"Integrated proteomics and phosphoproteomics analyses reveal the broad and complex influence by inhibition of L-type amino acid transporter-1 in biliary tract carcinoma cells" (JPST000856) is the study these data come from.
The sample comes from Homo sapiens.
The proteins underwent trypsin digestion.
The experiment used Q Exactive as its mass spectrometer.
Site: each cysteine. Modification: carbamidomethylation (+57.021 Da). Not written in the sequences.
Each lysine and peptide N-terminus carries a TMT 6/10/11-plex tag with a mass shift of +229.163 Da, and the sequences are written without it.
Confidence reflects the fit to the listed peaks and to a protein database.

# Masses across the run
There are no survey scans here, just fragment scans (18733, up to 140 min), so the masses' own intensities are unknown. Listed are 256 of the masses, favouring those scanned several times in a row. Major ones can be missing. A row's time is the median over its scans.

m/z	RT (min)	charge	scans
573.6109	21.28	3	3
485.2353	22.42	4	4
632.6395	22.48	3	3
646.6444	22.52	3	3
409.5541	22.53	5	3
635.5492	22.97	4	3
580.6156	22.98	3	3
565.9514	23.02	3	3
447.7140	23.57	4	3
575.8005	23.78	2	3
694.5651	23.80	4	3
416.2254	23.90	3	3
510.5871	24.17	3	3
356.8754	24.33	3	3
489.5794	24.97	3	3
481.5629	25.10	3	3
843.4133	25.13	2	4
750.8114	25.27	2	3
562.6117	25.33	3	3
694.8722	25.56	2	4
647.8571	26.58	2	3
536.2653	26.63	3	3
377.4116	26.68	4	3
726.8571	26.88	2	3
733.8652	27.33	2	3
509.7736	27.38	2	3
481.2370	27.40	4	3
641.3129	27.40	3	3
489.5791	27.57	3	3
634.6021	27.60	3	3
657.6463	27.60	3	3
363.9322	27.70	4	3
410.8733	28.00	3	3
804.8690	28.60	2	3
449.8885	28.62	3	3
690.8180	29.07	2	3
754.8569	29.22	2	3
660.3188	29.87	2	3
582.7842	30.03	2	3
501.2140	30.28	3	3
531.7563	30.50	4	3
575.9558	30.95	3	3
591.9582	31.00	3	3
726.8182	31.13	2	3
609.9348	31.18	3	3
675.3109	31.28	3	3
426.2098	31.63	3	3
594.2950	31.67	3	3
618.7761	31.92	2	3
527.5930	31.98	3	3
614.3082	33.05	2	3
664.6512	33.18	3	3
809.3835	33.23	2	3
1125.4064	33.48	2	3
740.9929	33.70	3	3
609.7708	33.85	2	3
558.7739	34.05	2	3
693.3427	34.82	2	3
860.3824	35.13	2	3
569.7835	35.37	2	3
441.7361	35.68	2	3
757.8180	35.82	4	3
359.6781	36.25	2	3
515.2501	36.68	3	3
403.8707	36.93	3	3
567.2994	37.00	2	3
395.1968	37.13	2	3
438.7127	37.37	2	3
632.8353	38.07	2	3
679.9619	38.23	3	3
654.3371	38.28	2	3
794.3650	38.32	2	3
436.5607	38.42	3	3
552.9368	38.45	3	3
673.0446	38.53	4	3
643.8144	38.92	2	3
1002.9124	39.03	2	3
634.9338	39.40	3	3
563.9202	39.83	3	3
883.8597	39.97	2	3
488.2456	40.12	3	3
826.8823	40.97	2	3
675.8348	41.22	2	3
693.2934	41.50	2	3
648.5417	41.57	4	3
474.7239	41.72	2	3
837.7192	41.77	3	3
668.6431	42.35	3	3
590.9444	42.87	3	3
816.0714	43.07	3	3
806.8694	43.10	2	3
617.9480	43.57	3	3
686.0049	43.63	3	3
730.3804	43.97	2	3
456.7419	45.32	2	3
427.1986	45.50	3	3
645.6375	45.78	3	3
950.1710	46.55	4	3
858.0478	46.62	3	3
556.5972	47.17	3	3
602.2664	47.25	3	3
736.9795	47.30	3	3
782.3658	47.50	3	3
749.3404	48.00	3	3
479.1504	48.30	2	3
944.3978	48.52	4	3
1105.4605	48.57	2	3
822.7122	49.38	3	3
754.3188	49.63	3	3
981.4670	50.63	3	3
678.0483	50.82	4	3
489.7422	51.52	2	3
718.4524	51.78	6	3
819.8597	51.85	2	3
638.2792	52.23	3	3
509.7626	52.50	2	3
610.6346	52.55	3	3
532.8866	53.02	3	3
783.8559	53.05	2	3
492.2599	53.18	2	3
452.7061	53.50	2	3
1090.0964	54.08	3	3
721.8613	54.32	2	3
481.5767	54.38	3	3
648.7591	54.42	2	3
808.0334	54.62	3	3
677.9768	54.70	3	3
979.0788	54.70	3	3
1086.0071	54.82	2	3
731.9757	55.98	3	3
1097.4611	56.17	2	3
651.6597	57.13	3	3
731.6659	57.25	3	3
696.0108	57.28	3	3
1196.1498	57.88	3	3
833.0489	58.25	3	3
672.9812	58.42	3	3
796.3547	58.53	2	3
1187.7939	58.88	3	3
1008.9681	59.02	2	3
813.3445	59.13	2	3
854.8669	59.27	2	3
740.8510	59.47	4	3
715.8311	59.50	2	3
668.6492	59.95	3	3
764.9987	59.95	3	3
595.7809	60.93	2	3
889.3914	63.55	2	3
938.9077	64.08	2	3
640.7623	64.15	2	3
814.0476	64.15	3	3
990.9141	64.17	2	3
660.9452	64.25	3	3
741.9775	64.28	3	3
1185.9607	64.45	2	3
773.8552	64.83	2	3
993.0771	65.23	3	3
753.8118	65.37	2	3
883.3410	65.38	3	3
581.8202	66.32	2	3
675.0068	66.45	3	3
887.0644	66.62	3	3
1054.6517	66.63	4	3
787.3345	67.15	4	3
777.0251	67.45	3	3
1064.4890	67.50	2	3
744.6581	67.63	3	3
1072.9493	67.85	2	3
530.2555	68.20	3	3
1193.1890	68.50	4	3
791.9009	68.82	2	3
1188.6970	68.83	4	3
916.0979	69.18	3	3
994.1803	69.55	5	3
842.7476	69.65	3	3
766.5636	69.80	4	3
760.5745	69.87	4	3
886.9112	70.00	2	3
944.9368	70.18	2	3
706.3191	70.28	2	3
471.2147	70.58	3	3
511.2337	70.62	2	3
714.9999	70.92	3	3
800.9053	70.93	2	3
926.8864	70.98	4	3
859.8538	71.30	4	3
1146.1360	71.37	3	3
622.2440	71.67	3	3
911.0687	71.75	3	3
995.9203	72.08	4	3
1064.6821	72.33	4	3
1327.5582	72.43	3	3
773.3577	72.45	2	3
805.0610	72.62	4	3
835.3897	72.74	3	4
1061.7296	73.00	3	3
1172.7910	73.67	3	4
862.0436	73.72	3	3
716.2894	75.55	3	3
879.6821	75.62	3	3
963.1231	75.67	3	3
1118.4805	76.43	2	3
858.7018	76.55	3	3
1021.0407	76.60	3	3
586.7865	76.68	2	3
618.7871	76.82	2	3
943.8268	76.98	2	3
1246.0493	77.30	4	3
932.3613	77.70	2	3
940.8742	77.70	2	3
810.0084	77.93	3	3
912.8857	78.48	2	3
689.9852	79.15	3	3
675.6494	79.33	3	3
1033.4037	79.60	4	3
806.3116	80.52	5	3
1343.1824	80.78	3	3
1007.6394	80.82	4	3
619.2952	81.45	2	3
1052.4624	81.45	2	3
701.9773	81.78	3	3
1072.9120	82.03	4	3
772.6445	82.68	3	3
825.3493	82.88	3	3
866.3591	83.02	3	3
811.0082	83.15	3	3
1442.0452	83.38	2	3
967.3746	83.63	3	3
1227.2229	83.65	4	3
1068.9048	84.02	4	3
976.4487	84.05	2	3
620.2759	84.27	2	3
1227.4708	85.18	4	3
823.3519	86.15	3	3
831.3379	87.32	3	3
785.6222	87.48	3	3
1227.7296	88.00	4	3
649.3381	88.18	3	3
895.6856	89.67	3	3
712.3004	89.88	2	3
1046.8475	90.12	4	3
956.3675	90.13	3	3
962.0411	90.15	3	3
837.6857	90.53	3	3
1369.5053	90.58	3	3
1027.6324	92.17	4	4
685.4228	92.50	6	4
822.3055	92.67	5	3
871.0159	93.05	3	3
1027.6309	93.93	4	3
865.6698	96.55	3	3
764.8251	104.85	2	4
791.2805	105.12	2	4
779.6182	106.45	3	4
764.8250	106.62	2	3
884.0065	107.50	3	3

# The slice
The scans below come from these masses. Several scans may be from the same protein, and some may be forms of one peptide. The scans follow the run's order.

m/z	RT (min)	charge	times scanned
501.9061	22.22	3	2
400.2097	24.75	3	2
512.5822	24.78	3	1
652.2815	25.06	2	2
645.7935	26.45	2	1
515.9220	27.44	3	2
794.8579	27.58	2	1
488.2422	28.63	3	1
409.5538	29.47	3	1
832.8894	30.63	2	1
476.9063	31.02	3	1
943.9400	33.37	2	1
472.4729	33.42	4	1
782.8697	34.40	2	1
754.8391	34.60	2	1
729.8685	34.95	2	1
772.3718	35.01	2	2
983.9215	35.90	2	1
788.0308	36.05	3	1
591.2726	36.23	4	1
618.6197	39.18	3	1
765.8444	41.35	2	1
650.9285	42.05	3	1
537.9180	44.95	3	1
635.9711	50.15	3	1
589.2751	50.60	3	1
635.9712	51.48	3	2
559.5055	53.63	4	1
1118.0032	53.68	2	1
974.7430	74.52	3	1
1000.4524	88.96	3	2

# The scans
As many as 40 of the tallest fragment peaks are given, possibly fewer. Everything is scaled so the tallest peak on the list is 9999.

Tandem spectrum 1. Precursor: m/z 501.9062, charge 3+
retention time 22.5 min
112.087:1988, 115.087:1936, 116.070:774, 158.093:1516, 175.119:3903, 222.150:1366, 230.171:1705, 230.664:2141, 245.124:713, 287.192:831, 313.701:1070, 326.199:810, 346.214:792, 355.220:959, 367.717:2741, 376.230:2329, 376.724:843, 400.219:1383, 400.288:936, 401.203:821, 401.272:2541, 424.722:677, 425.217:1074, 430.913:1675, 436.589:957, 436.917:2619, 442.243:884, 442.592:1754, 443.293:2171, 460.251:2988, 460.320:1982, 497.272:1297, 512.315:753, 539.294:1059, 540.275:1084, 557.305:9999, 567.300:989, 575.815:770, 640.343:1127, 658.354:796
Proposed peptides: {"GRS[Phospho]RT[Phospho]PPTSR": "99%"}
Source protein: Serine/arginine repetitive matrix protein 2 (SRRM2, Q9UQ35)
Fragment assignments:
ion	m/z
y1	175.119
y4	460.251
y5	557.305
b1	287.192
b2	443.293
b2^2	222.150
y1-17	158.093
y2-17	245.124
y4-18	442.243
y5-18	539.294
y5-17	540.275
y6-98	640.343
b3-98	512.315
b5-98^2	425.217
immonium R-17	112.087
intact tag	230.171

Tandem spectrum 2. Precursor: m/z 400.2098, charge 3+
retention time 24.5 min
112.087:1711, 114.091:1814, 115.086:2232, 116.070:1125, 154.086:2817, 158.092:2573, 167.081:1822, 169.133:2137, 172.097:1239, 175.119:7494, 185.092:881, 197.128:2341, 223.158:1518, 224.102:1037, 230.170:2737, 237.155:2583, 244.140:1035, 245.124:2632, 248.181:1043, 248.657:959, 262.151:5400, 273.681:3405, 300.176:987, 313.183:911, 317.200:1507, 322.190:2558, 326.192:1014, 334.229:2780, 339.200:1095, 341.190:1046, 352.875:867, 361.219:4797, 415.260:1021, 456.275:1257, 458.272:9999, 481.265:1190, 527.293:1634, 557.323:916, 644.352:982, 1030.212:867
Proposed peptides: {"SRTS[Phospho]PVSR": "98%"}
Source protein: Serine/arginine repetitive matrix protein 2 (SRRM2, Q9UQ35)
Fragment assignments:
ion	m/z
y1	175.119
y2	262.151
y3	361.219
y4	458.272
b1	317.200
b2^2	237.155
y1-17	158.092
y2-18	244.140
y2-17	245.124
y5-98	527.293
b2-17	456.275
b3-17	557.323
b4-98^2	322.190
int PV-28	169.133
int PV	197.128
immonium R-17	112.087
intact tag	230.170

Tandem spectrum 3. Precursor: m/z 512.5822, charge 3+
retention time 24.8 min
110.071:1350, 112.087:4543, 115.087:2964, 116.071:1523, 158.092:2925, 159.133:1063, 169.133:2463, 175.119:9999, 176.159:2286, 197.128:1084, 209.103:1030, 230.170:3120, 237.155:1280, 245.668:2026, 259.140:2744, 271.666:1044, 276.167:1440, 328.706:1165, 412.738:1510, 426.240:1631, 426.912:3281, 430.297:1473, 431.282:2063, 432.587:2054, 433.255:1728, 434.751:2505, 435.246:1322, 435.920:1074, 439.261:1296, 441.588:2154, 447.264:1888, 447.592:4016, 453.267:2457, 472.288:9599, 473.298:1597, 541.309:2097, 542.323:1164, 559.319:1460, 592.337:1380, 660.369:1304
Proposed peptides: {"SRS[Phospho]RTS[Phospho]PVTR": "35%", "SRS[Phospho]RT[Phospho]SPVTR": "30%", "S[Phospho]RSRTS[Phospho]PVTR": "10%", "S[Phospho]RS[Phospho]RTSPVTR": "10%", "something else": "15%"}
These differ only in where the modification sits.
Source protein: Serine/arginine repetitive matrix protein 2 (SRRM2, Q9UQ35)
Fragment assignments for the leading candidate:
ion	m/z
y1	175.119
y2	276.167
y4	472.288
b2^2	237.155
y1-17	158.092
y2-17	259.140
y5-98	541.309
b3-98	542.323
b3-98^2	271.666
immonium R-17	112.087
intact tag	230.170

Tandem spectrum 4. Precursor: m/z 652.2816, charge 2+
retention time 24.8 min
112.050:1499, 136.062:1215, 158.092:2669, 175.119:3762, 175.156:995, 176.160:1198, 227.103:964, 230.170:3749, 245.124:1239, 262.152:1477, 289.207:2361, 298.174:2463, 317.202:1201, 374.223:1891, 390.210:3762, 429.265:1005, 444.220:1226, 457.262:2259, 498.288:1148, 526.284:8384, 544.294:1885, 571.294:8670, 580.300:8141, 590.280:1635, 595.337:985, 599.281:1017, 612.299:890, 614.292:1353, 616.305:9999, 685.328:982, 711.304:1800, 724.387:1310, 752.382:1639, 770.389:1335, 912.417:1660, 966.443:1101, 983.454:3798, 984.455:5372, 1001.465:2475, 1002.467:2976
Proposed peptides: {"SGM[Oxidation]S[Phospho]PEQSR": "99%"}
Source protein: Serine/arginine repetitive matrix protein 2 (SRRM2, Q9UQ35)
Fragment assignments:
ion	m/z
y1	175.119
y2	262.152
y3	390.210
y5	616.305
b1	317.202
b2	374.223
y1-17	158.092
y2-17	245.124
y5-17	599.281
y6-98	685.328
b3-64	457.262
b4-98	590.280
a1	289.207
intact tag	230.170

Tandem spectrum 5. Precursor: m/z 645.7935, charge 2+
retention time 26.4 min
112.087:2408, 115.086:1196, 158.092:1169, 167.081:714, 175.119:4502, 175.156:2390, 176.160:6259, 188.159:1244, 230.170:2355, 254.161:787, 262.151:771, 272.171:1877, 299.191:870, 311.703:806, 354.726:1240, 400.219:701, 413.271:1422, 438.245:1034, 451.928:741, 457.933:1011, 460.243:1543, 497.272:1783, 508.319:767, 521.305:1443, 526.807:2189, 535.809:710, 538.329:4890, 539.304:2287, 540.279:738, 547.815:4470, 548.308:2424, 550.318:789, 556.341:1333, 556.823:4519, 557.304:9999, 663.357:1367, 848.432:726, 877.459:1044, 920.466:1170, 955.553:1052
Relative to scan 1, the neutral mass is about 213.12 Da lighter. The peaks in common include scan 1's y1, y4 and y5.
Proposed peptides: {"S[Phospho]RT[Phospho]PPTSR": "98%"}
Source protein: Serine/arginine repetitive matrix protein 2 (SRRM2, Q9UQ35)
Fragment assignments:
ion	m/z
y1	175.119
y2	262.151
y4	460.243
y5	557.304
y1-17	158.092
y5-18	539.304
y5-17	540.279
immonium R-17	112.087
intact tag	230.170

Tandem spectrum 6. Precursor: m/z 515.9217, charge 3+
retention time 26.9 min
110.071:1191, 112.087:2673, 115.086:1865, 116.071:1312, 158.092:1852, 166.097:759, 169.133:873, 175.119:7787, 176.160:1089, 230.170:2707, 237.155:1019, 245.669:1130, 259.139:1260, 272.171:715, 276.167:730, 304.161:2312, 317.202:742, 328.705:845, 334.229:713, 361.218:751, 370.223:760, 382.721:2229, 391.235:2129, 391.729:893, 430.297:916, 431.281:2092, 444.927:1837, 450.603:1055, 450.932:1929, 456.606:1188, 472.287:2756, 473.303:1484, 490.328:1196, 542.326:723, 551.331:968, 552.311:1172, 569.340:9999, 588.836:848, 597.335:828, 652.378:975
Proposed peptides: {"SRS[Phospho]RT[Phospho]PPVTR": "98%"}
Source protein: Serine/arginine repetitive matrix protein 2 (SRRM2, Q9UQ35)
Fragment assignments:
ion	m/z
y1	175.119
y2	276.167
y4	472.287
y5	569.340
b1	317.202
b2	473.303
b2^2	237.155
y1-17	158.092
y2-17	259.139
y5-18	551.331
y5-17	552.311
y6-98	652.378
b3-98	542.326
immonium R-17	112.087
intact tag	230.170

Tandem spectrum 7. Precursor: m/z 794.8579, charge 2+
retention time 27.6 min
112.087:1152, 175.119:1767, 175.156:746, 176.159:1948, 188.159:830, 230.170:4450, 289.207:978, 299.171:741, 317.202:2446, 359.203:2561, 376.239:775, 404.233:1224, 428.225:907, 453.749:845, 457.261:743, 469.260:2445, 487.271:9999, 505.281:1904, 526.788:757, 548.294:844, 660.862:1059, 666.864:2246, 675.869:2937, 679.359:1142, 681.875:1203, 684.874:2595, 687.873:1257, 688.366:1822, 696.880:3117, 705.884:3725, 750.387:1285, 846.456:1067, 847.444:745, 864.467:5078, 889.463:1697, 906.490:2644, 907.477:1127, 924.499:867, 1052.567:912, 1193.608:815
Proposed peptides: {"SST[Phospho]PPRQSPS[Phospho]R": "75%", "SST[Phospho]PPRQS[Phospho]PSR": "20%"}
These differ only in where the modification sits.
Source protein: Serine/arginine repetitive matrix protein 2 (SRRM2, Q9UQ35)
Fragment assignments for the leading candidate:
ion	m/z
y1	175.119
b1	317.202
b2	404.233
y4-98	428.225
y8-98	906.490
y8-98^2	453.749
b3-98	487.271
b8-98	1052.567
b8-98^2	526.788
a1	289.207
a2	376.239
immonium R-17	112.087
intact tag	230.170

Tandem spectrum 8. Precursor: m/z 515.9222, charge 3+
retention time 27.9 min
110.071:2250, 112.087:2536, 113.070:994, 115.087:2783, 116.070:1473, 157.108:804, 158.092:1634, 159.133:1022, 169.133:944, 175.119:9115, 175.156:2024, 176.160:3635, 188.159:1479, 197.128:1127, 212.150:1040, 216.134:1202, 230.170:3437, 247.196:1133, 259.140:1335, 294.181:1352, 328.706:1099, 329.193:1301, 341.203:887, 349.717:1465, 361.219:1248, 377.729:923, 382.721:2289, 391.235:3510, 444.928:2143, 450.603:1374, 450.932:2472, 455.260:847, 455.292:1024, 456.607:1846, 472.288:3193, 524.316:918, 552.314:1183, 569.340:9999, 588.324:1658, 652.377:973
The same precursor as scan 6. A modification may sit on another residue here, which would move the fragments between the two sites. Recurring here: scan 6's y1, y4 and y5.
Proposed peptides: {"S[Phospho]RSRT[Phospho]PPVTR": "85%", "SRS[Phospho]RT[Phospho]PPVTR": "15%"}
These differ only in where the modification sits.
Source protein: Serine/arginine repetitive matrix protein 2 (SRRM2, Q9UQ35)
Fragment assignments for the leading candidate:
ion	m/z
y1	175.119
y4	472.288
y5	569.340
y1-18	157.108
y1-17	158.092
y2-17	259.140
y4-17	455.260
y5-17	552.314
y6-98	652.377
b2-98	455.292
b4-98^2	349.717
int PPV	294.181
immonium R-17	112.087
intact tag	230.170

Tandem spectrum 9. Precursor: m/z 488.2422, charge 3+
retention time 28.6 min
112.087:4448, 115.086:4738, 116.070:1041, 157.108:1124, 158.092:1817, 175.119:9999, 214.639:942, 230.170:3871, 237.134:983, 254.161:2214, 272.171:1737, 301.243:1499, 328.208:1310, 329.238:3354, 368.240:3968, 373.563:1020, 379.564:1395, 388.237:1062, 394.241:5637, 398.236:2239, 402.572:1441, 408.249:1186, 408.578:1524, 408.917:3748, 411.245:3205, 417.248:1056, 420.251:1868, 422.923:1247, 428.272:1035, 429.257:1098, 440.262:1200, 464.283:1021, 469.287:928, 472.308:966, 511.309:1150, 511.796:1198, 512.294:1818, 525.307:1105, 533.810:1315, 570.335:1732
Proposed peptides: {"VT[Phospho]SRTT[Phospho]PRR": "10%", "VTS[Phospho]RTT[Phospho]PRR": "10%", "VT[Phospho]S[Phospho]RTTPRR": "5%", "VT[Phospho]SRT[Phospho]TPRR": "5%", "something else": "70%"}
These differ only in where the modification sits.
Source protein: Serine/arginine repetitive matrix protein 2 (SRRM2, Q9UQ35), if the peptide is right
Fragment assignments for the leading candidate:
ion	m/z
y1	175.119
y3	428.272
y3^2	214.639
b1	329.238
y1-18	157.108
y1-17	158.092
y3-17	411.245
y4-98	511.309
b4-98^2	328.208
a1	301.243
immonium R-17	112.087
intact tag	230.170

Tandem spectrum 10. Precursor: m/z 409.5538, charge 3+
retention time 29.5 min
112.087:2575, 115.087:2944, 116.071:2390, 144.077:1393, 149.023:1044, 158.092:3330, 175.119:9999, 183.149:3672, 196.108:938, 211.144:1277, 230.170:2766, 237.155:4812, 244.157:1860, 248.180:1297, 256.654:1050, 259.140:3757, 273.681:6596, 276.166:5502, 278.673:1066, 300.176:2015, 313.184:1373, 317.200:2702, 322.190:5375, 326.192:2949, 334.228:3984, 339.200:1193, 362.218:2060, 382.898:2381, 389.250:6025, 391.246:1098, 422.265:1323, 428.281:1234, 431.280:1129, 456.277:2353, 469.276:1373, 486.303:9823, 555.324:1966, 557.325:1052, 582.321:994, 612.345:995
Proposed peptides: {"SRTS[Phospho]PITR": "95%"}
Source protein: Serine/arginine repetitive matrix protein 2 (SRRM2, Q9UQ35)
Fragment assignments:
ion	m/z
y1	175.119
y2	276.166
y3	389.250
y4	486.303
b1	317.200
b2^2	237.155
y1-17	158.092
y2-17	259.140
y4-17	469.276
y5-98	555.324
b2-17	456.277
b3-17	557.325
b3-18^2	278.673
b4-98^2	322.190
int PI-28	183.149
int PI	211.144
immonium R-17	112.087
intact tag	230.170

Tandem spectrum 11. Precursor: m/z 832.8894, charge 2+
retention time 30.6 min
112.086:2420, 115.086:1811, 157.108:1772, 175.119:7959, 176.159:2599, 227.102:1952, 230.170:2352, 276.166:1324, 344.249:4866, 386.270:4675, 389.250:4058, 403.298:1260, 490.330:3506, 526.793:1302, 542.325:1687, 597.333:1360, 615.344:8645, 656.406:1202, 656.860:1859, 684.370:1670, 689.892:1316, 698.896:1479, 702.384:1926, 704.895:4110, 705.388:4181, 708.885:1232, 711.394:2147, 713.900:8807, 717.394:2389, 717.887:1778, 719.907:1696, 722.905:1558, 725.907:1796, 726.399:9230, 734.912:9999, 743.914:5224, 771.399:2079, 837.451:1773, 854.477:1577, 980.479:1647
Proposed peptides: {"RSS[Phospho]RSS[Phospho]PELTR": "50%", "RS[Phospho]SRSS[Phospho]PELTR": "20%", "RSSRS[Phospho]S[Phospho]PELTR": "15%", "RSS[Phospho]RS[Phospho]SPELTR": "10%"}
These differ only in where the modification sits.
Source protein: Serine/arginine repetitive matrix protein 2 (SRRM2, Q9UQ35)
Fragment assignments for the leading candidate:
ion	m/z
y1	175.119
y2	276.166
y3	389.250
y5	615.344
b1	386.270
y1-18	157.108
y5-18	597.333
y6-98	684.370
y7-98	771.399
b3-98	542.325
immonium R-17	112.086
intact tag	230.170

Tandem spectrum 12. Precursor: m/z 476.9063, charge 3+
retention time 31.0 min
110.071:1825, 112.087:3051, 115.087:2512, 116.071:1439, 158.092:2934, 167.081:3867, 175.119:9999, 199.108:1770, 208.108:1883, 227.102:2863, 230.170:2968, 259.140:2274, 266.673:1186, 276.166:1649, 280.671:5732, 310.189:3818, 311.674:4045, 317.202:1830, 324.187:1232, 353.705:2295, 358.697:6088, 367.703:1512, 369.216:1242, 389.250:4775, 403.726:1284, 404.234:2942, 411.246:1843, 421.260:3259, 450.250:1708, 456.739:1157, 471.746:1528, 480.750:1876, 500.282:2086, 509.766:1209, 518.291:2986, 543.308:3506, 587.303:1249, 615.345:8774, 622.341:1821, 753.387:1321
Proposed peptides: {"SSRSS[Phospho]PELTR": "95%"}
Source protein: Serine/arginine repetitive matrix protein 2 (SRRM2, Q9UQ35)
Fragment assignments:
ion	m/z
y1	175.119
y2	276.166
y3	389.250
y4	518.291
y5	615.345
b1	317.202
b2	404.234
b3^2	280.671
b4^2	324.187
y1-17	158.092
y2-17	259.140
y4-18	500.282
b3-17	543.308
b5-98^2	358.697
b7-98^2	471.746
int PE-28	199.108
int PE	227.102
immonium R-17	112.087
intact tag	230.170

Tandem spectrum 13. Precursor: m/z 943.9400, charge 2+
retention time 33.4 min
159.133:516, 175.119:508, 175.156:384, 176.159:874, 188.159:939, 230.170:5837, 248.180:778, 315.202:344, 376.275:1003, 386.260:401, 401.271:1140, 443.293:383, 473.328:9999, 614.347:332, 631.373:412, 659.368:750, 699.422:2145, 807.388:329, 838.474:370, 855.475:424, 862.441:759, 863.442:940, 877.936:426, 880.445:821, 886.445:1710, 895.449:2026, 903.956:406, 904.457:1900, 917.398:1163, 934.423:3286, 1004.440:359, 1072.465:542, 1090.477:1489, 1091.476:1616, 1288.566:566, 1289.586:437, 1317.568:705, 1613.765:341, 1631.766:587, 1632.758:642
Proposed peptides: {"GRSECDSS[Phospho]PEPK": "90%", "GRSECDS[Phospho]SPEPK": "5%"}
These differ only in where the modification sits.
Source protein: Serine/arginine repetitive matrix protein 2 (SRRM2, Q9UQ35)
Fragment assignments for the leading candidate:
ion	m/z
y1	376.275
y2	473.328
y4	699.422
b2	443.293
b4	659.368
b6	934.423
y6-98	855.475
b6-17	917.398
b8-98	1090.477
a4	631.373
intact tag	230.170
b8-98 isotope	1091.476

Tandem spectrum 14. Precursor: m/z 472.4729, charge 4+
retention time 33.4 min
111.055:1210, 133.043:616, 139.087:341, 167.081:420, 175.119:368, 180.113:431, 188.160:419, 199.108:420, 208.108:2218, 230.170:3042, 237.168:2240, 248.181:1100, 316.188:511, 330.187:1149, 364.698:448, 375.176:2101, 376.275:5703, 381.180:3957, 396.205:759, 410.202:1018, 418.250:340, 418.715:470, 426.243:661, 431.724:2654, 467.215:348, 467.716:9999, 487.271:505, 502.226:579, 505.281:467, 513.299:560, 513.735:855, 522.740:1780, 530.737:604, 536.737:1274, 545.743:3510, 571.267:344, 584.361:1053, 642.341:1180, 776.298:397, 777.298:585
Proposed peptides: {"GRSECDS[Phospho]SPEPK": "55%", "GRSECDSS[Phospho]PEPK": "40%"}
These differ only in where the modification sits.
Source protein: Serine/arginine repetitive matrix protein 2 (SRRM2, Q9UQ35)
Fragment assignments for the leading candidate:
ion	m/z
y1	376.275
y2^2	237.168
b4^2	330.187
b5^2	410.202
b6^2	467.716
y3-18	584.361
b3-17	513.299
b4-17	642.341
b7-98^2	502.226
b8-98^2	545.743
immonium C(cam)	133.043
intact tag	230.170

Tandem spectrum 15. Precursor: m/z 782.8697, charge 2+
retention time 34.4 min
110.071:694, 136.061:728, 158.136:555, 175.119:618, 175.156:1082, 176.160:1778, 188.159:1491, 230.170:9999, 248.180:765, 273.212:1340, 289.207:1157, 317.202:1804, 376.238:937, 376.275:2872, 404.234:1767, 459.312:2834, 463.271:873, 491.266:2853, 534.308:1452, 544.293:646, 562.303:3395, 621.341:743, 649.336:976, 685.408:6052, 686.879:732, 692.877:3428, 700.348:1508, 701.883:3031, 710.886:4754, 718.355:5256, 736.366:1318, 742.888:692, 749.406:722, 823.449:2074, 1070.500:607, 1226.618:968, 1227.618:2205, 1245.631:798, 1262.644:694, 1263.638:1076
Proposed peptides: {"SSSASS[Phospho]PEM[Oxidation]K": "98%"}
Source protein: Serine/arginine repetitive matrix protein 2 (SRRM2, Q9UQ35)
Fragment assignments:
ion	m/z
y1	376.275
y4	749.406
b1	317.202
b2	404.234
b3	491.266
b4	562.303
b5	649.336
y2-64	459.312
y4-64	685.408
b4-18	544.293
b6-98	718.355
a1	289.207
a2	376.238
a3	463.271
a4	534.308
a5	621.341
intact tag	230.170

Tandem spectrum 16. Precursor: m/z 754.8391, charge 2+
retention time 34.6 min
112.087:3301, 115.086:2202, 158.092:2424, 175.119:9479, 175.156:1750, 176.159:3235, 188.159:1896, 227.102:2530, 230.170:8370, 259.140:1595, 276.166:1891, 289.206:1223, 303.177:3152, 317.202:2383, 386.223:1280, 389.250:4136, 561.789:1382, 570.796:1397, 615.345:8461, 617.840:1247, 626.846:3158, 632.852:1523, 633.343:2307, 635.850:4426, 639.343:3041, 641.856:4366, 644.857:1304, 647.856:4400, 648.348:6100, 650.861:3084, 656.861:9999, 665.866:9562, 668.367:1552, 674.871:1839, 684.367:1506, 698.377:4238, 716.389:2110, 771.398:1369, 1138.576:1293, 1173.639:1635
Compared with scan 12, the neutral mass is about 79.97 Da heavier. Recurring here: that scan's b1, y1, y2, y3 and y5.
Proposed peptides: {"SS[Phospho]RSS[Phospho]PELTR": "75%", "SSRS[Phospho]S[Phospho]PELTR": "10%", "S[Phospho]SRSS[Phospho]PELTR": "5%"}
These differ only in where the modification sits.
Source protein: Serine/arginine repetitive matrix protein 2 (SRRM2, Q9UQ35)
Fragment assignments for the leading candidate:
ion	m/z
y1	175.119
y2	276.166
y3	389.250
y5	615.345
b1	317.202
y1-17	158.092
y2-17	259.140
y6-98	684.367
y7-98	771.398
b2-98	386.223
a1	289.206
immonium R-17	112.087
intact tag	230.170

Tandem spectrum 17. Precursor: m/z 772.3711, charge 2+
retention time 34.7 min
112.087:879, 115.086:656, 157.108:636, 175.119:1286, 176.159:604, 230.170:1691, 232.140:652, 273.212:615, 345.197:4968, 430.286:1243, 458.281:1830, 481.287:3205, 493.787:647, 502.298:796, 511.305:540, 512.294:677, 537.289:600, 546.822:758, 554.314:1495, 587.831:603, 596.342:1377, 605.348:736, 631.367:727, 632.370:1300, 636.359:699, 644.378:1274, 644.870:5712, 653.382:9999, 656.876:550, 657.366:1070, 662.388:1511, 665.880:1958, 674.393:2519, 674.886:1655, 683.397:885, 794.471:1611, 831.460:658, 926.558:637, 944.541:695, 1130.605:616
Proposed peptides: {"DIPRT[Phospho]PS[Phospho]RGR": "85%", "something else": "15%"}
Source protein: Serine/arginine repetitive matrix protein 2 (SRRM2, Q9UQ35)
Fragment assignments:
ion	m/z
y1	175.119
y2	232.140
b1	345.197
b2	458.281
y1-18	157.108
y5-98	554.314
b5-98	794.471
a2	430.286
immonium R-17	112.087
intact tag	230.170

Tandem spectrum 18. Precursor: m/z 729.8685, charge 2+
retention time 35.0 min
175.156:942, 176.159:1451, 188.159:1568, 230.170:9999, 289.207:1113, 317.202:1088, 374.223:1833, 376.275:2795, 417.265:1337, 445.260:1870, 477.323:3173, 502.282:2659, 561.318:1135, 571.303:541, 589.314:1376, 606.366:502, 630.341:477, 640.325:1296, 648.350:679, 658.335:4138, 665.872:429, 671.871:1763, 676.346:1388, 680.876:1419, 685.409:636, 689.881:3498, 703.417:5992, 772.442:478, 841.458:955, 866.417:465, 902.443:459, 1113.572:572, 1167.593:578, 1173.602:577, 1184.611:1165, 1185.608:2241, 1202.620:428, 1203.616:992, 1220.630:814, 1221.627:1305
Proposed peptides: {"SGAGSS[Phospho]PETK": "99%"}
Source protein: Serine/arginine repetitive matrix protein 2 (SRRM2, Q9UQ35)
Fragment assignments:
ion	m/z
y1	376.275
y2	477.323
y3	606.366
y4	703.417
b1	317.202
b2	374.223
b3	445.260
b4	502.282
b5	589.314
y4-18	685.409
y5-98	772.442
b5-18	571.303
b6-98	658.335
a1	289.207
a3	417.265
a5	561.318
p-98^2	680.876
intact tag	230.170

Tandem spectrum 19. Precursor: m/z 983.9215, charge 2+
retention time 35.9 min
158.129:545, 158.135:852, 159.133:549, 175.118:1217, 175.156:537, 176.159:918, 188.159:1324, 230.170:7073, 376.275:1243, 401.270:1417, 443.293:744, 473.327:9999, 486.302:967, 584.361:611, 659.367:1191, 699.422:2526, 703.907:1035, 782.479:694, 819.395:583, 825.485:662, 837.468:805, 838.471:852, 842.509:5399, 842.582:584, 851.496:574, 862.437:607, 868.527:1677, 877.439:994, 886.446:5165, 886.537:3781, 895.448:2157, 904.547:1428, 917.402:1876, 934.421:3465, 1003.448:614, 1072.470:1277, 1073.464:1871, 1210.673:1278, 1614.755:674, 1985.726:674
Relative to scan 13, the neutral mass is about 79.96 Da heavier. The peaks in common include scan 13's b2, b4, b6, y1, y2 and y4.
Proposed peptides: {"GRSECDS[Phospho]S[Phospho]PEPK": "99%"}
Source protein: Serine/arginine repetitive matrix protein 2 (SRRM2, Q9UQ35)
Fragment assignments:
ion	m/z
y1	376.275
y2	473.327
y4	699.422
b2	443.293
b4	659.367
b5	819.395
b6	934.421
y3-18	584.361
b6-17	917.402
b7-98	1003.448
intact tag	230.170

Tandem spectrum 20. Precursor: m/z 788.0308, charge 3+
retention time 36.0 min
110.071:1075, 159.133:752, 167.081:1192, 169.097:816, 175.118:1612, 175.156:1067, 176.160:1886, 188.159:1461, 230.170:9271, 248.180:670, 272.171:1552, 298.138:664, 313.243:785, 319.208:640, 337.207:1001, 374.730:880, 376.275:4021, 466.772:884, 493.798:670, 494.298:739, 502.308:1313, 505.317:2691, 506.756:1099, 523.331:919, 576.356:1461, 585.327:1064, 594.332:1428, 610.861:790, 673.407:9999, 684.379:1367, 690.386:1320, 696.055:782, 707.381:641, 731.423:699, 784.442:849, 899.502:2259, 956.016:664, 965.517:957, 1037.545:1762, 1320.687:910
Proposed peptides: {"HRRS[Phospho]PSVS[Phospho]S[Phospho]PEPAEK": "55%", "HRRS[Phospho]PS[Phospho]VSS[Phospho]PEPAEK": "35%", "HRRS[Phospho]PS[Phospho]VS[Phospho]SPEPAEK": "10%"}
These differ only in where the modification sits.
Source protein: Serine/arginine repetitive matrix protein 2 (SRRM2, Q9UQ35)
Fragment assignments for the leading candidate:
ion	m/z
y1	376.275
y2	505.317
y3	576.356
y4	673.407
y4^2	337.207
y6	899.502
b2	523.331
y5-18	784.442
b4-98^2	374.730
b6-98^2	466.772
b6-18^2	506.756
int PA	169.097
int EPA	298.138
immonium H	110.071
intact tag	230.170

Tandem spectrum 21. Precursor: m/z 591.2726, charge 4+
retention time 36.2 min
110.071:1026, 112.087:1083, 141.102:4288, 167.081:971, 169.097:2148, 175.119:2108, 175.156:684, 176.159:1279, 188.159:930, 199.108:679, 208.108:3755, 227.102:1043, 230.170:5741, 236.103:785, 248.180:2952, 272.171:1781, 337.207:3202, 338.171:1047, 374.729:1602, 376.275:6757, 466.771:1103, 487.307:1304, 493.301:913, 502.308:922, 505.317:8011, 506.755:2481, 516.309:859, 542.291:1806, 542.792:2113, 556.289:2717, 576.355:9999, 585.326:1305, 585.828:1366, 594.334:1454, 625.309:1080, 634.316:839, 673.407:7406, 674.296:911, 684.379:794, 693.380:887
Proposed peptides: {"HRRS[Phospho]PS[Phospho]VSS[Phospho]PEPAEK": "55%", "HRRS[Phospho]PSVS[Phospho]S[Phospho]PEPAEK": "25%", "HRRS[Phospho]PS[Phospho]VS[Phospho]SPEPAEK": "15%"}
These differ only in where the modification sits.
Source protein: Serine/arginine repetitive matrix protein 2 (SRRM2, Q9UQ35)
Fragment assignments for the leading candidate:
ion	m/z
y1	376.275
y2	505.317
y3	576.355
y4	673.407
y4^2	337.207
y2-18	487.307
b4-98^2	374.729
b6-98^2	506.755
b7-98^2	556.289
int PA-28	141.102
int PA	169.097
int PE-28	199.108
int PE	227.102
immonium H	110.071
immonium R-17	112.087
intact tag	230.170

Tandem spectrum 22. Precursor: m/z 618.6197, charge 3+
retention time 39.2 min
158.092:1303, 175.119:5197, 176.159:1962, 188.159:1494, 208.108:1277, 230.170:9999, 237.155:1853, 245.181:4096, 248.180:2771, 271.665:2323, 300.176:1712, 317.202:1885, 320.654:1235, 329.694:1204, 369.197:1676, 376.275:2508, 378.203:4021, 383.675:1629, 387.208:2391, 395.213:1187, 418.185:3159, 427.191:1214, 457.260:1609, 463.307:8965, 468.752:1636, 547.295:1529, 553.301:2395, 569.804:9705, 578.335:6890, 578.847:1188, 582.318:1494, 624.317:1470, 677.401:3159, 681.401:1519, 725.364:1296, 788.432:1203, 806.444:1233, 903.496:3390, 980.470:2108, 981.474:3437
Proposed peptides: {"SRS[Phospho]GS[Phospho]SPEVDSK": "70%", "SRS[Phospho]GSS[Phospho]PEVDSK": "25%"}
These differ only in where the modification sits.
Source protein: Serine/arginine repetitive matrix protein 2 (SRRM2, Q9UQ35)
Fragment assignments for the leading candidate:
ion	m/z
y1	376.275
y2	463.307
y3	578.335
y4	677.401
y5	806.444
y6	903.496
b1	317.202
b2^2	237.155
b3^2	320.654
y5-18	788.432
y5-17^2	395.213
b3-98^2	271.665
b4-98^2	300.176
b5-98^2	383.675
b6-98^2	427.191
intact tag	230.170

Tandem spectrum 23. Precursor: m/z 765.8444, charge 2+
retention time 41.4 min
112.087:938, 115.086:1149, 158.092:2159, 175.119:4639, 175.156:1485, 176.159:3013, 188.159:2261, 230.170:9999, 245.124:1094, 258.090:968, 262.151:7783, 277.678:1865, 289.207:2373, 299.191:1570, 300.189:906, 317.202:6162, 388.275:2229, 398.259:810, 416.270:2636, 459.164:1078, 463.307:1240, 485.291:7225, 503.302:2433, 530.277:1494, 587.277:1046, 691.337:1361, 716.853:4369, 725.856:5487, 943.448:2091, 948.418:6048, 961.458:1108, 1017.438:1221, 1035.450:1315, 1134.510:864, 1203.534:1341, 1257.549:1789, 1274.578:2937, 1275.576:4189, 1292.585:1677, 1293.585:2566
Proposed peptides: {"SVS[Phospho]PCSNVESR": "95%"}
Source protein: Serine/arginine repetitive matrix protein 2 (SRRM2, Q9UQ35)
Fragment assignments:
ion	m/z
y1	175.119
y2	262.151
y6	691.337
y8	948.418
b1	317.202
b2	416.270
y1-17	158.092
y2-17	245.124
y5-17	587.277
y9-98	1017.438
b2-18	398.259
b3-98	485.291
b7-98	943.448
a1	289.207
a2	388.275
p-98^2	716.853
int PC	258.090
int PCSN	459.164
immonium R-17	112.087
intact tag	230.170

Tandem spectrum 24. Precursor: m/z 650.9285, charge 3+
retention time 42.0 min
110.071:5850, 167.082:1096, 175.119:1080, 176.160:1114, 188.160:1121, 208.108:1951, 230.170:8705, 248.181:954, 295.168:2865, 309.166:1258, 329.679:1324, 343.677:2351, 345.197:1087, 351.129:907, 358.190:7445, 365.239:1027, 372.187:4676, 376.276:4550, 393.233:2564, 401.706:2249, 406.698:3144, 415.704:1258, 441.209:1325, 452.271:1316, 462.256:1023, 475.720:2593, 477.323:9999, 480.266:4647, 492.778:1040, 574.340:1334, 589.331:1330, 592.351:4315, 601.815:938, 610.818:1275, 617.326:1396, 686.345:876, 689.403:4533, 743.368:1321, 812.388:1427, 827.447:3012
Proposed peptides: {"YSHS[Phospho]GSS[Phospho]S[Phospho]PDTK": "85%", "YSHS[Phospho]GS[Phospho]SS[Phospho]PDTK": "5%"}
These differ only in where the modification sits.
Source protein: Serine/arginine repetitive matrix protein 2 (SRRM2, Q9UQ35)
Fragment assignments for the leading candidate:
ion	m/z
y1	376.276
y2	477.323
y3	592.351
y4	689.403
b1	393.233
b2	480.266
b3	617.326
b3^2	309.166
y3-18	574.340
b2-18	462.256
b4-98	686.345
b4-98^2	343.677
b5-98	743.368
b5-98^2	372.187
b6-98^2	415.704
a1	365.239
a2	452.271
a3	589.331
immonium H	110.071
intact tag	230.170

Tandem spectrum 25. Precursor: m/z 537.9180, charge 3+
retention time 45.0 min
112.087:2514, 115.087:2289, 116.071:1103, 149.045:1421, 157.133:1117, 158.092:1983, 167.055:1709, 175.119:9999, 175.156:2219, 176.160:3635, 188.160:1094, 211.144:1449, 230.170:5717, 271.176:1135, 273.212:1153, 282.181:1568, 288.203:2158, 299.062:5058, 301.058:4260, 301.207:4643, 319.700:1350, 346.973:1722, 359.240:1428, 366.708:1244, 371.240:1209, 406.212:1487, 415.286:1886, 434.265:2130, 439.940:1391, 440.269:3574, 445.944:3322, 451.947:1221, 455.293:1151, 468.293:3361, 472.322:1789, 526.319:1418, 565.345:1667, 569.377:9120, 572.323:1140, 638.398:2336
Proposed peptides: {"S[Phospho]RS[Phospho]RS[Phospho]PLAIR": "90%"}
Source protein: Serine/arginine repetitive matrix protein 2 (SRRM2, Q9UQ35)
Fragment assignments:
ion	m/z
y1	175.119
y2	288.203
y3	359.240
y4	472.322
y5	569.377
y1-17	158.092
y2-17	271.176
y6-98	638.398
y6-98^2	319.700
b2-98	455.293
int PLA	282.181
immonium R-17	112.087
intact tag	230.170

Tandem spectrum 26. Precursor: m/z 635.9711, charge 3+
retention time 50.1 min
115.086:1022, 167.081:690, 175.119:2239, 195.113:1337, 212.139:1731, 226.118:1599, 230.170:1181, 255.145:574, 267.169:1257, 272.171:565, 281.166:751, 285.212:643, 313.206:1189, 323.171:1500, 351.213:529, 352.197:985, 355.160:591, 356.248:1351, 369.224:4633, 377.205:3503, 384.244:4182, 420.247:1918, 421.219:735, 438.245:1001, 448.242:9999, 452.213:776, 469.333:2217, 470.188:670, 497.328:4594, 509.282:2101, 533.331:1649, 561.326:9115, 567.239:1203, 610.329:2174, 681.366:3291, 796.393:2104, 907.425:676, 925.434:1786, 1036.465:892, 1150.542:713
Proposed peptides: {"M[Oxidation]ALPPQEDATAS[Phospho]PPR": "95%"}
Source protein: Serine/arginine repetitive matrix protein 2 (SRRM2, Q9UQ35)
Fragment assignments:
ion	m/z
y1	175.119
y2	272.171
y3	369.224
b1	377.205
b2	448.242
b3	561.326
y2-17	255.145
y3-18	351.213
y3-17	352.197
y4-98	438.245
y5-98	509.282
y6-98	610.329
y7-98	681.366
y8-98	796.393
y9-98	925.434
y10-18^2	567.239
y11-98	1150.542
b2-64	384.244
b3-64	497.328
a2	420.247
a3	533.331
int PP	195.113
int PQ	226.118
int PPQ	323.171
int PQE	355.160
int PPQE	452.213
int PQED	470.188
intact tag	230.170

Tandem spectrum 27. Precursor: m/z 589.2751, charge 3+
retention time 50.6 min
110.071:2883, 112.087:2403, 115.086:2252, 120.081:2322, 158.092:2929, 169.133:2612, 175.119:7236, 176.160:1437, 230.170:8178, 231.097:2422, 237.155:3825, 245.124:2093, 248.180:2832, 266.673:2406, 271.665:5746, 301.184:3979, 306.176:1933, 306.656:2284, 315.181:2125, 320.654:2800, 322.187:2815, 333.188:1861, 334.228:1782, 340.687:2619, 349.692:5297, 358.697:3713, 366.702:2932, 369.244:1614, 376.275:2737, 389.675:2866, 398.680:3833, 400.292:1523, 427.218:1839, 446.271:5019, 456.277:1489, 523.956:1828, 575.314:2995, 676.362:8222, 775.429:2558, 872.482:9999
Proposed peptides: {"SRS[Phospho]SS[Phospho]PVTELASR": "95%"}
Source protein: Serine/arginine repetitive matrix protein 2 (SRRM2, Q9UQ35)
Fragment assignments:
ion	m/z
y1	175.119
y3	333.188
y4	446.271
y5	575.314
y6	676.362
y7	775.429
y8	872.482
b2^2	237.155
b3^2	320.654
y1-17	158.092
y2-17	245.124
y3-18	315.181
b2-17	456.277
b3-98^2	271.665
b5-98^2	398.680
int TE	231.097
int PVTE	427.218
immonium R-17	112.087
intact tag	230.170

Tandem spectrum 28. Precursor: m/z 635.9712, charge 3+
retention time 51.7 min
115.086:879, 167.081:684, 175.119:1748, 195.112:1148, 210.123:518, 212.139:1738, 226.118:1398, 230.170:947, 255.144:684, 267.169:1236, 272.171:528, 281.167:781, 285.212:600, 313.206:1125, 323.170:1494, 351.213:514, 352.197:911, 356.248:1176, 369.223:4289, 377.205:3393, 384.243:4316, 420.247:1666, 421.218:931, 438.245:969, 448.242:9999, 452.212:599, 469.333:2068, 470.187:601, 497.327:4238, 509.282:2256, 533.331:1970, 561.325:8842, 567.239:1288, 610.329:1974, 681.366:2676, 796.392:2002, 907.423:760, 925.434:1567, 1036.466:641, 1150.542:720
Same precursor as scan 26, but 2 min later. Recurring here: scan 26's b1, b2, b3, y1, y2 and y3.
Proposed peptides: {"M[Oxidation]ALPPQEDATAS[Phospho]PPR": "95%"}
Source protein: Serine/arginine repetitive matrix protein 2 (SRRM2, Q9UQ35)
Fragment assignments:
ion	m/z
y1	175.119
y2	272.171
y3	369.223
b1	377.205
b2	448.242
b3	561.325
y2-17	255.144
y3-18	351.213
y3-17	352.197
y4-98	438.245
y5-98	509.282
y6-98	610.329
y7-98	681.366
y8-98	796.392
y9-98	925.434
y10-18^2	567.239
y11-98	1150.542
b2-64	384.243
b3-64	497.327
a2	420.247
a3	533.331
int PP	195.112
int PQ	226.118
int PPQ	323.170
int PPQE	452.212
int PQED	470.187
intact tag	230.170

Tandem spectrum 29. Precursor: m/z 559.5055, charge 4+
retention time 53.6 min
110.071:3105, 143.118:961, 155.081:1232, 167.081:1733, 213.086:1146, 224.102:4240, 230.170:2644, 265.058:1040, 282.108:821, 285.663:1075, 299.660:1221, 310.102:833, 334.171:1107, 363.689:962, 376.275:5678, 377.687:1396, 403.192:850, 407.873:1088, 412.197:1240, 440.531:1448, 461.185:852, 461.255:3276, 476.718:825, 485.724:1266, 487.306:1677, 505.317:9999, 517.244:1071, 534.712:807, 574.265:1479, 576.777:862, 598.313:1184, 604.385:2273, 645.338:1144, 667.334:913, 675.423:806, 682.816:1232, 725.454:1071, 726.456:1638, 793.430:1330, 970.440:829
Proposed peptides: {"SSGHS[Phospho]SSELS[Phospho]PDAVEK": "90%", "SSGHSS[Phospho]SELS[Phospho]PDAVEK": "5%"}
These differ only in where the modification sits.
Source protein: Serine/arginine repetitive matrix protein 2 (SRRM2, Q9UQ35)
Fragment assignments for the leading candidate:
ion	m/z
y1	376.275
y2	505.317
y3	604.385
y4	675.423
b3	461.255
b4	598.313
b4^2	299.660
b8^2	534.712
y2-18	487.306
b5-98	667.334
b5-98^2	334.171
b6-98^2	377.687
b7-18^2	461.185
b8-98	970.440
b8-98^2	485.724
int PD	213.086
int S[Phospho]P	265.058
immonium H	110.071
intact tag	230.170

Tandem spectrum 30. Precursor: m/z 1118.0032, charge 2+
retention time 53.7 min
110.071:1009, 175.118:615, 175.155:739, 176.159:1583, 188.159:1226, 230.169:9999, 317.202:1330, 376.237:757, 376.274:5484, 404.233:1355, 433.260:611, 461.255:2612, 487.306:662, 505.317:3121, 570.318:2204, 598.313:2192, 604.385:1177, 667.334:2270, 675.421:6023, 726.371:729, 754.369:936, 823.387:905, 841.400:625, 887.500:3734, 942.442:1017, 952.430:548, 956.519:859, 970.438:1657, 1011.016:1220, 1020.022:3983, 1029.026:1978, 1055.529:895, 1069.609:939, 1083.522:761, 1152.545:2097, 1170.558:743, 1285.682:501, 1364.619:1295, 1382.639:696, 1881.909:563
Proposed peptides: {"SSGHS[Phospho]SSELS[Phospho]PDAVEK": "50%", "SSGHSS[Phospho]SELS[Phospho]PDAVEK": "45%", "SSGHSSS[Phospho]ELS[Phospho]PDAVEK": "5%"}
These differ only in where the modification sits.
Source protein: Serine/arginine repetitive matrix protein 2 (SRRM2, Q9UQ35)
Fragment assignments for the leading candidate:
ion	m/z
y1	376.274
y2	505.317
y3	604.385
y4	675.421
y6	887.500
b1	317.202
b2	404.233
b3	461.255
b4	598.313
y2-18	487.306
y7-98	956.519
y8-98	1069.609
y10-98	1285.682
b5-98	667.334
b6-98	754.369
b7-98	841.400
b8-98	970.438
b9-98	1083.522
a2	376.237
a3	433.260
a4	570.318
immonium H	110.071
intact tag	230.169

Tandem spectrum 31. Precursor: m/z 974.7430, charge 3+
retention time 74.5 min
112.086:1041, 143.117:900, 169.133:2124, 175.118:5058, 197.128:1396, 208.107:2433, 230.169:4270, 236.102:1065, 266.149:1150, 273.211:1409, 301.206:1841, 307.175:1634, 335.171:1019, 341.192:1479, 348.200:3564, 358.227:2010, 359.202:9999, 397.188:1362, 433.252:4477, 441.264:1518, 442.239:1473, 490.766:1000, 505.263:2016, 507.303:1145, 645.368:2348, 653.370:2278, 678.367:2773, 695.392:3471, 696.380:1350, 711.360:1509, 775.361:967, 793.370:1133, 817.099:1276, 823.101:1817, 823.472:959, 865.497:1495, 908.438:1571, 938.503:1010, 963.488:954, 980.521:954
Proposed peptides: {"AGM[Oxidation]S[Phospho]SNQS[Phospho]ISS[Phospho]PVLDAVPRT[Phospho]PSR": "25%", "AGM[Oxidation]S[Phospho]SNQSIS[Phospho]S[Phospho]PVLDAVPRT[Phospho]PSR": "20%", "AGM[Oxidation]SS[Phospho]NQS[Phospho]ISS[Phospho]PVLDAVPRT[Phospho]PSR": "20%", "AGM[Oxidation]SS[Phospho]NQSIS[Phospho]S[Phospho]PVLDAVPRT[Phospho]PSR": "10%", "something else": "25%"}
These differ only in where the modification sits.
Source protein: Serine/arginine repetitive matrix protein 2 (SRRM2, Q9UQ35), if the peptide is right
Fragment assignments for the leading candidate:
ion	m/z
y1	175.118
y3	359.202
y6	793.370
y6^2	397.188
b1	301.206
b2	358.227
b3	505.263
y3-18	341.192
y4-98	442.239
y6-98	695.392
y6-98^2	348.200
y8-98	865.497
y8-98^2	433.252
y9-98	980.521
y9-98^2	490.766
y12-98^2	645.368
b3-64	441.264
b6-98	775.361
a1	273.211
int PV-28	169.133
int PV	197.128
immonium R-17	112.086
intact tag	230.169

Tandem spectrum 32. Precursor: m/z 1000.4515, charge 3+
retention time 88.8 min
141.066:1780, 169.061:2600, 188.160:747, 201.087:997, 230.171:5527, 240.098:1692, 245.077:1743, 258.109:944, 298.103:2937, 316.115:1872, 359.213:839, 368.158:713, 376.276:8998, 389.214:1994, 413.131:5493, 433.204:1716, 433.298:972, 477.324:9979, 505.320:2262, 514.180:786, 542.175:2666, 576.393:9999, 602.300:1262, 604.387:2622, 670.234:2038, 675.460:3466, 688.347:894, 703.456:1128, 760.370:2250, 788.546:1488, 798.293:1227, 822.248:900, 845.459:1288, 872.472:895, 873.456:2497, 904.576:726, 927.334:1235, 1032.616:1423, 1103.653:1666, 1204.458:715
Proposed peptides: {"EQN[Deamidated]SALPT[Phospho]S[Phospho]SQDEELM[Oxidation]EVVEK via the M+1 peak": "70%", "EQ[Deamidated]NSALPT[Phospho]S[Phospho]SQDEELM[Oxidation]EVVEK via the M+1 peak": "15%", "something else": "15%"}
Source protein: Serine/arginine repetitive matrix protein 2 (SRRM2, Q9UQ35)
Fragment assignments for the leading candidate:
ion	m/z
y1	376.276
y2	505.320
y3	604.387
y4	703.456
b1	359.213
b3	602.300
b5	760.370
b6	873.456
a6	845.459
intact tag	230.171

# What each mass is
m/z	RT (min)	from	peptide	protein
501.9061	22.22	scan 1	GRS[Phospho]RT[Phospho]PPTSR	SRRM2
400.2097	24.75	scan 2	SRTS[Phospho]PVSR	SRRM2
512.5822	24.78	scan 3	SRS[Phospho]RTS[Phospho]PVTR (site uncertain)	SRRM2
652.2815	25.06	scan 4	SGM[Oxidation]S[Phospho]PEQSR	SRRM2
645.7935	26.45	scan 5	S[Phospho]RT[Phospho]PPTSR	SRRM2
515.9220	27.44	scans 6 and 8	SRS[Phospho]RT[Phospho]PPVTR	SRRM2
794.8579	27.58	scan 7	SST[Phospho]PPRQSPS[Phospho]R (site uncertain)	SRRM2
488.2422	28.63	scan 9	VT[Phospho]SRTT[Phospho]PRR (only a guess)	SRRM2, if the peptide is right
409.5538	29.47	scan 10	SRTS[Phospho]PITR	SRRM2
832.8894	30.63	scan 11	RSS[Phospho]RSS[Phospho]PELTR (site uncertain)	SRRM2
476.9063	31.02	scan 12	SSRSS[Phospho]PELTR	SRRM2
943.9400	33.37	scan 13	GRSECDSS[Phospho]PEPK (site uncertain)	SRRM2
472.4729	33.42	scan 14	GRSECDS[Phospho]SPEPK (site uncertain)	SRRM2
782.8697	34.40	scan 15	SSSASS[Phospho]PEM[Oxidation]K	SRRM2
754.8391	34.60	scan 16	SS[Phospho]RSS[Phospho]PELTR (site uncertain)	SRRM2
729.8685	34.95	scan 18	SGAGSS[Phospho]PETK	SRRM2
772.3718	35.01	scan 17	DIPRT[Phospho]PS[Phospho]RGR	SRRM2
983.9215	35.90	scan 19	GRSECDS[Phospho]S[Phospho]PEPK	SRRM2
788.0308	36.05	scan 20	HRRS[Phospho]PSVS[Phospho]S[Phospho]PEPAEK (site uncertain)	SRRM2
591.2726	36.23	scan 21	HRRS[Phospho]PS[Phospho]VSS[Phospho]PEPAEK (site uncertain)	SRRM2
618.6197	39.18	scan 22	SRS[Phospho]GS[Phospho]SPEVDSK (site uncertain)	SRRM2
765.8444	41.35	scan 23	SVS[Phospho]PCSNVESR	SRRM2
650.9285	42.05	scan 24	YSHS[Phospho]GSS[Phospho]S[Phospho]PDTK (site uncertain)	SRRM2
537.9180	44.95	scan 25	S[Phospho]RS[Phospho]RS[Phospho]PLAIR	SRRM2
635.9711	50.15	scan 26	M[Oxidation]ALPPQEDATAS[Phospho]PPR	SRRM2
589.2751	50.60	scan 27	SRS[Phospho]SS[Phospho]PVTELASR	SRRM2
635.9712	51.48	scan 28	M[Oxidation]ALPPQEDATAS[Phospho]PPR	SRRM2
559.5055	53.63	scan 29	SSGHS[Phospho]SSELS[Phospho]PDAVEK (site uncertain)	SRRM2
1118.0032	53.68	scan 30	SSGHS[Phospho]SSELS[Phospho]PDAVEK (site uncertain)	SRRM2
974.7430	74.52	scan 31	AGM[Oxidation]S[Phospho]SNQS[Phospho]ISS[Phospho]PVLDAVPRT[Phospho]PSR (only a guess)	SRRM2, if the peptide is right
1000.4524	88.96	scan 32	EQN[Deamidated]SALPT[Phospho]S[Phospho]SQDEELM[Oxidation]EVVEK via the M+1 peak (uncertain)	SRRM2

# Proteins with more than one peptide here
- Scans 1, 2, 3, 4, 5, 6, 7, 8, 10, 11, 12, 13, 14, 15, 16, 17, 18, 19, 20, 21, 22, 23, 24, 25, 26, 27, 28, 29, 30 and 32: 23 peptides of Serine/arginine repetitive matrix protein 2 (SRRM2, Q9UQ35). These scans cover residues 901-911, 952-962, 967-978, 1099-1111, 1129-1137, 1168-1182, 1214-1244, 1378-1393, 1419-1428, 1468-1487, 1577-1588, 1689-1699, 1724-1738, 1840-1849, 1890-1897, 1923-1932, 1972-1979, 1982-1991 and 2042-2051 of its 2752 residues. Scans 9 and 31 may belong here too.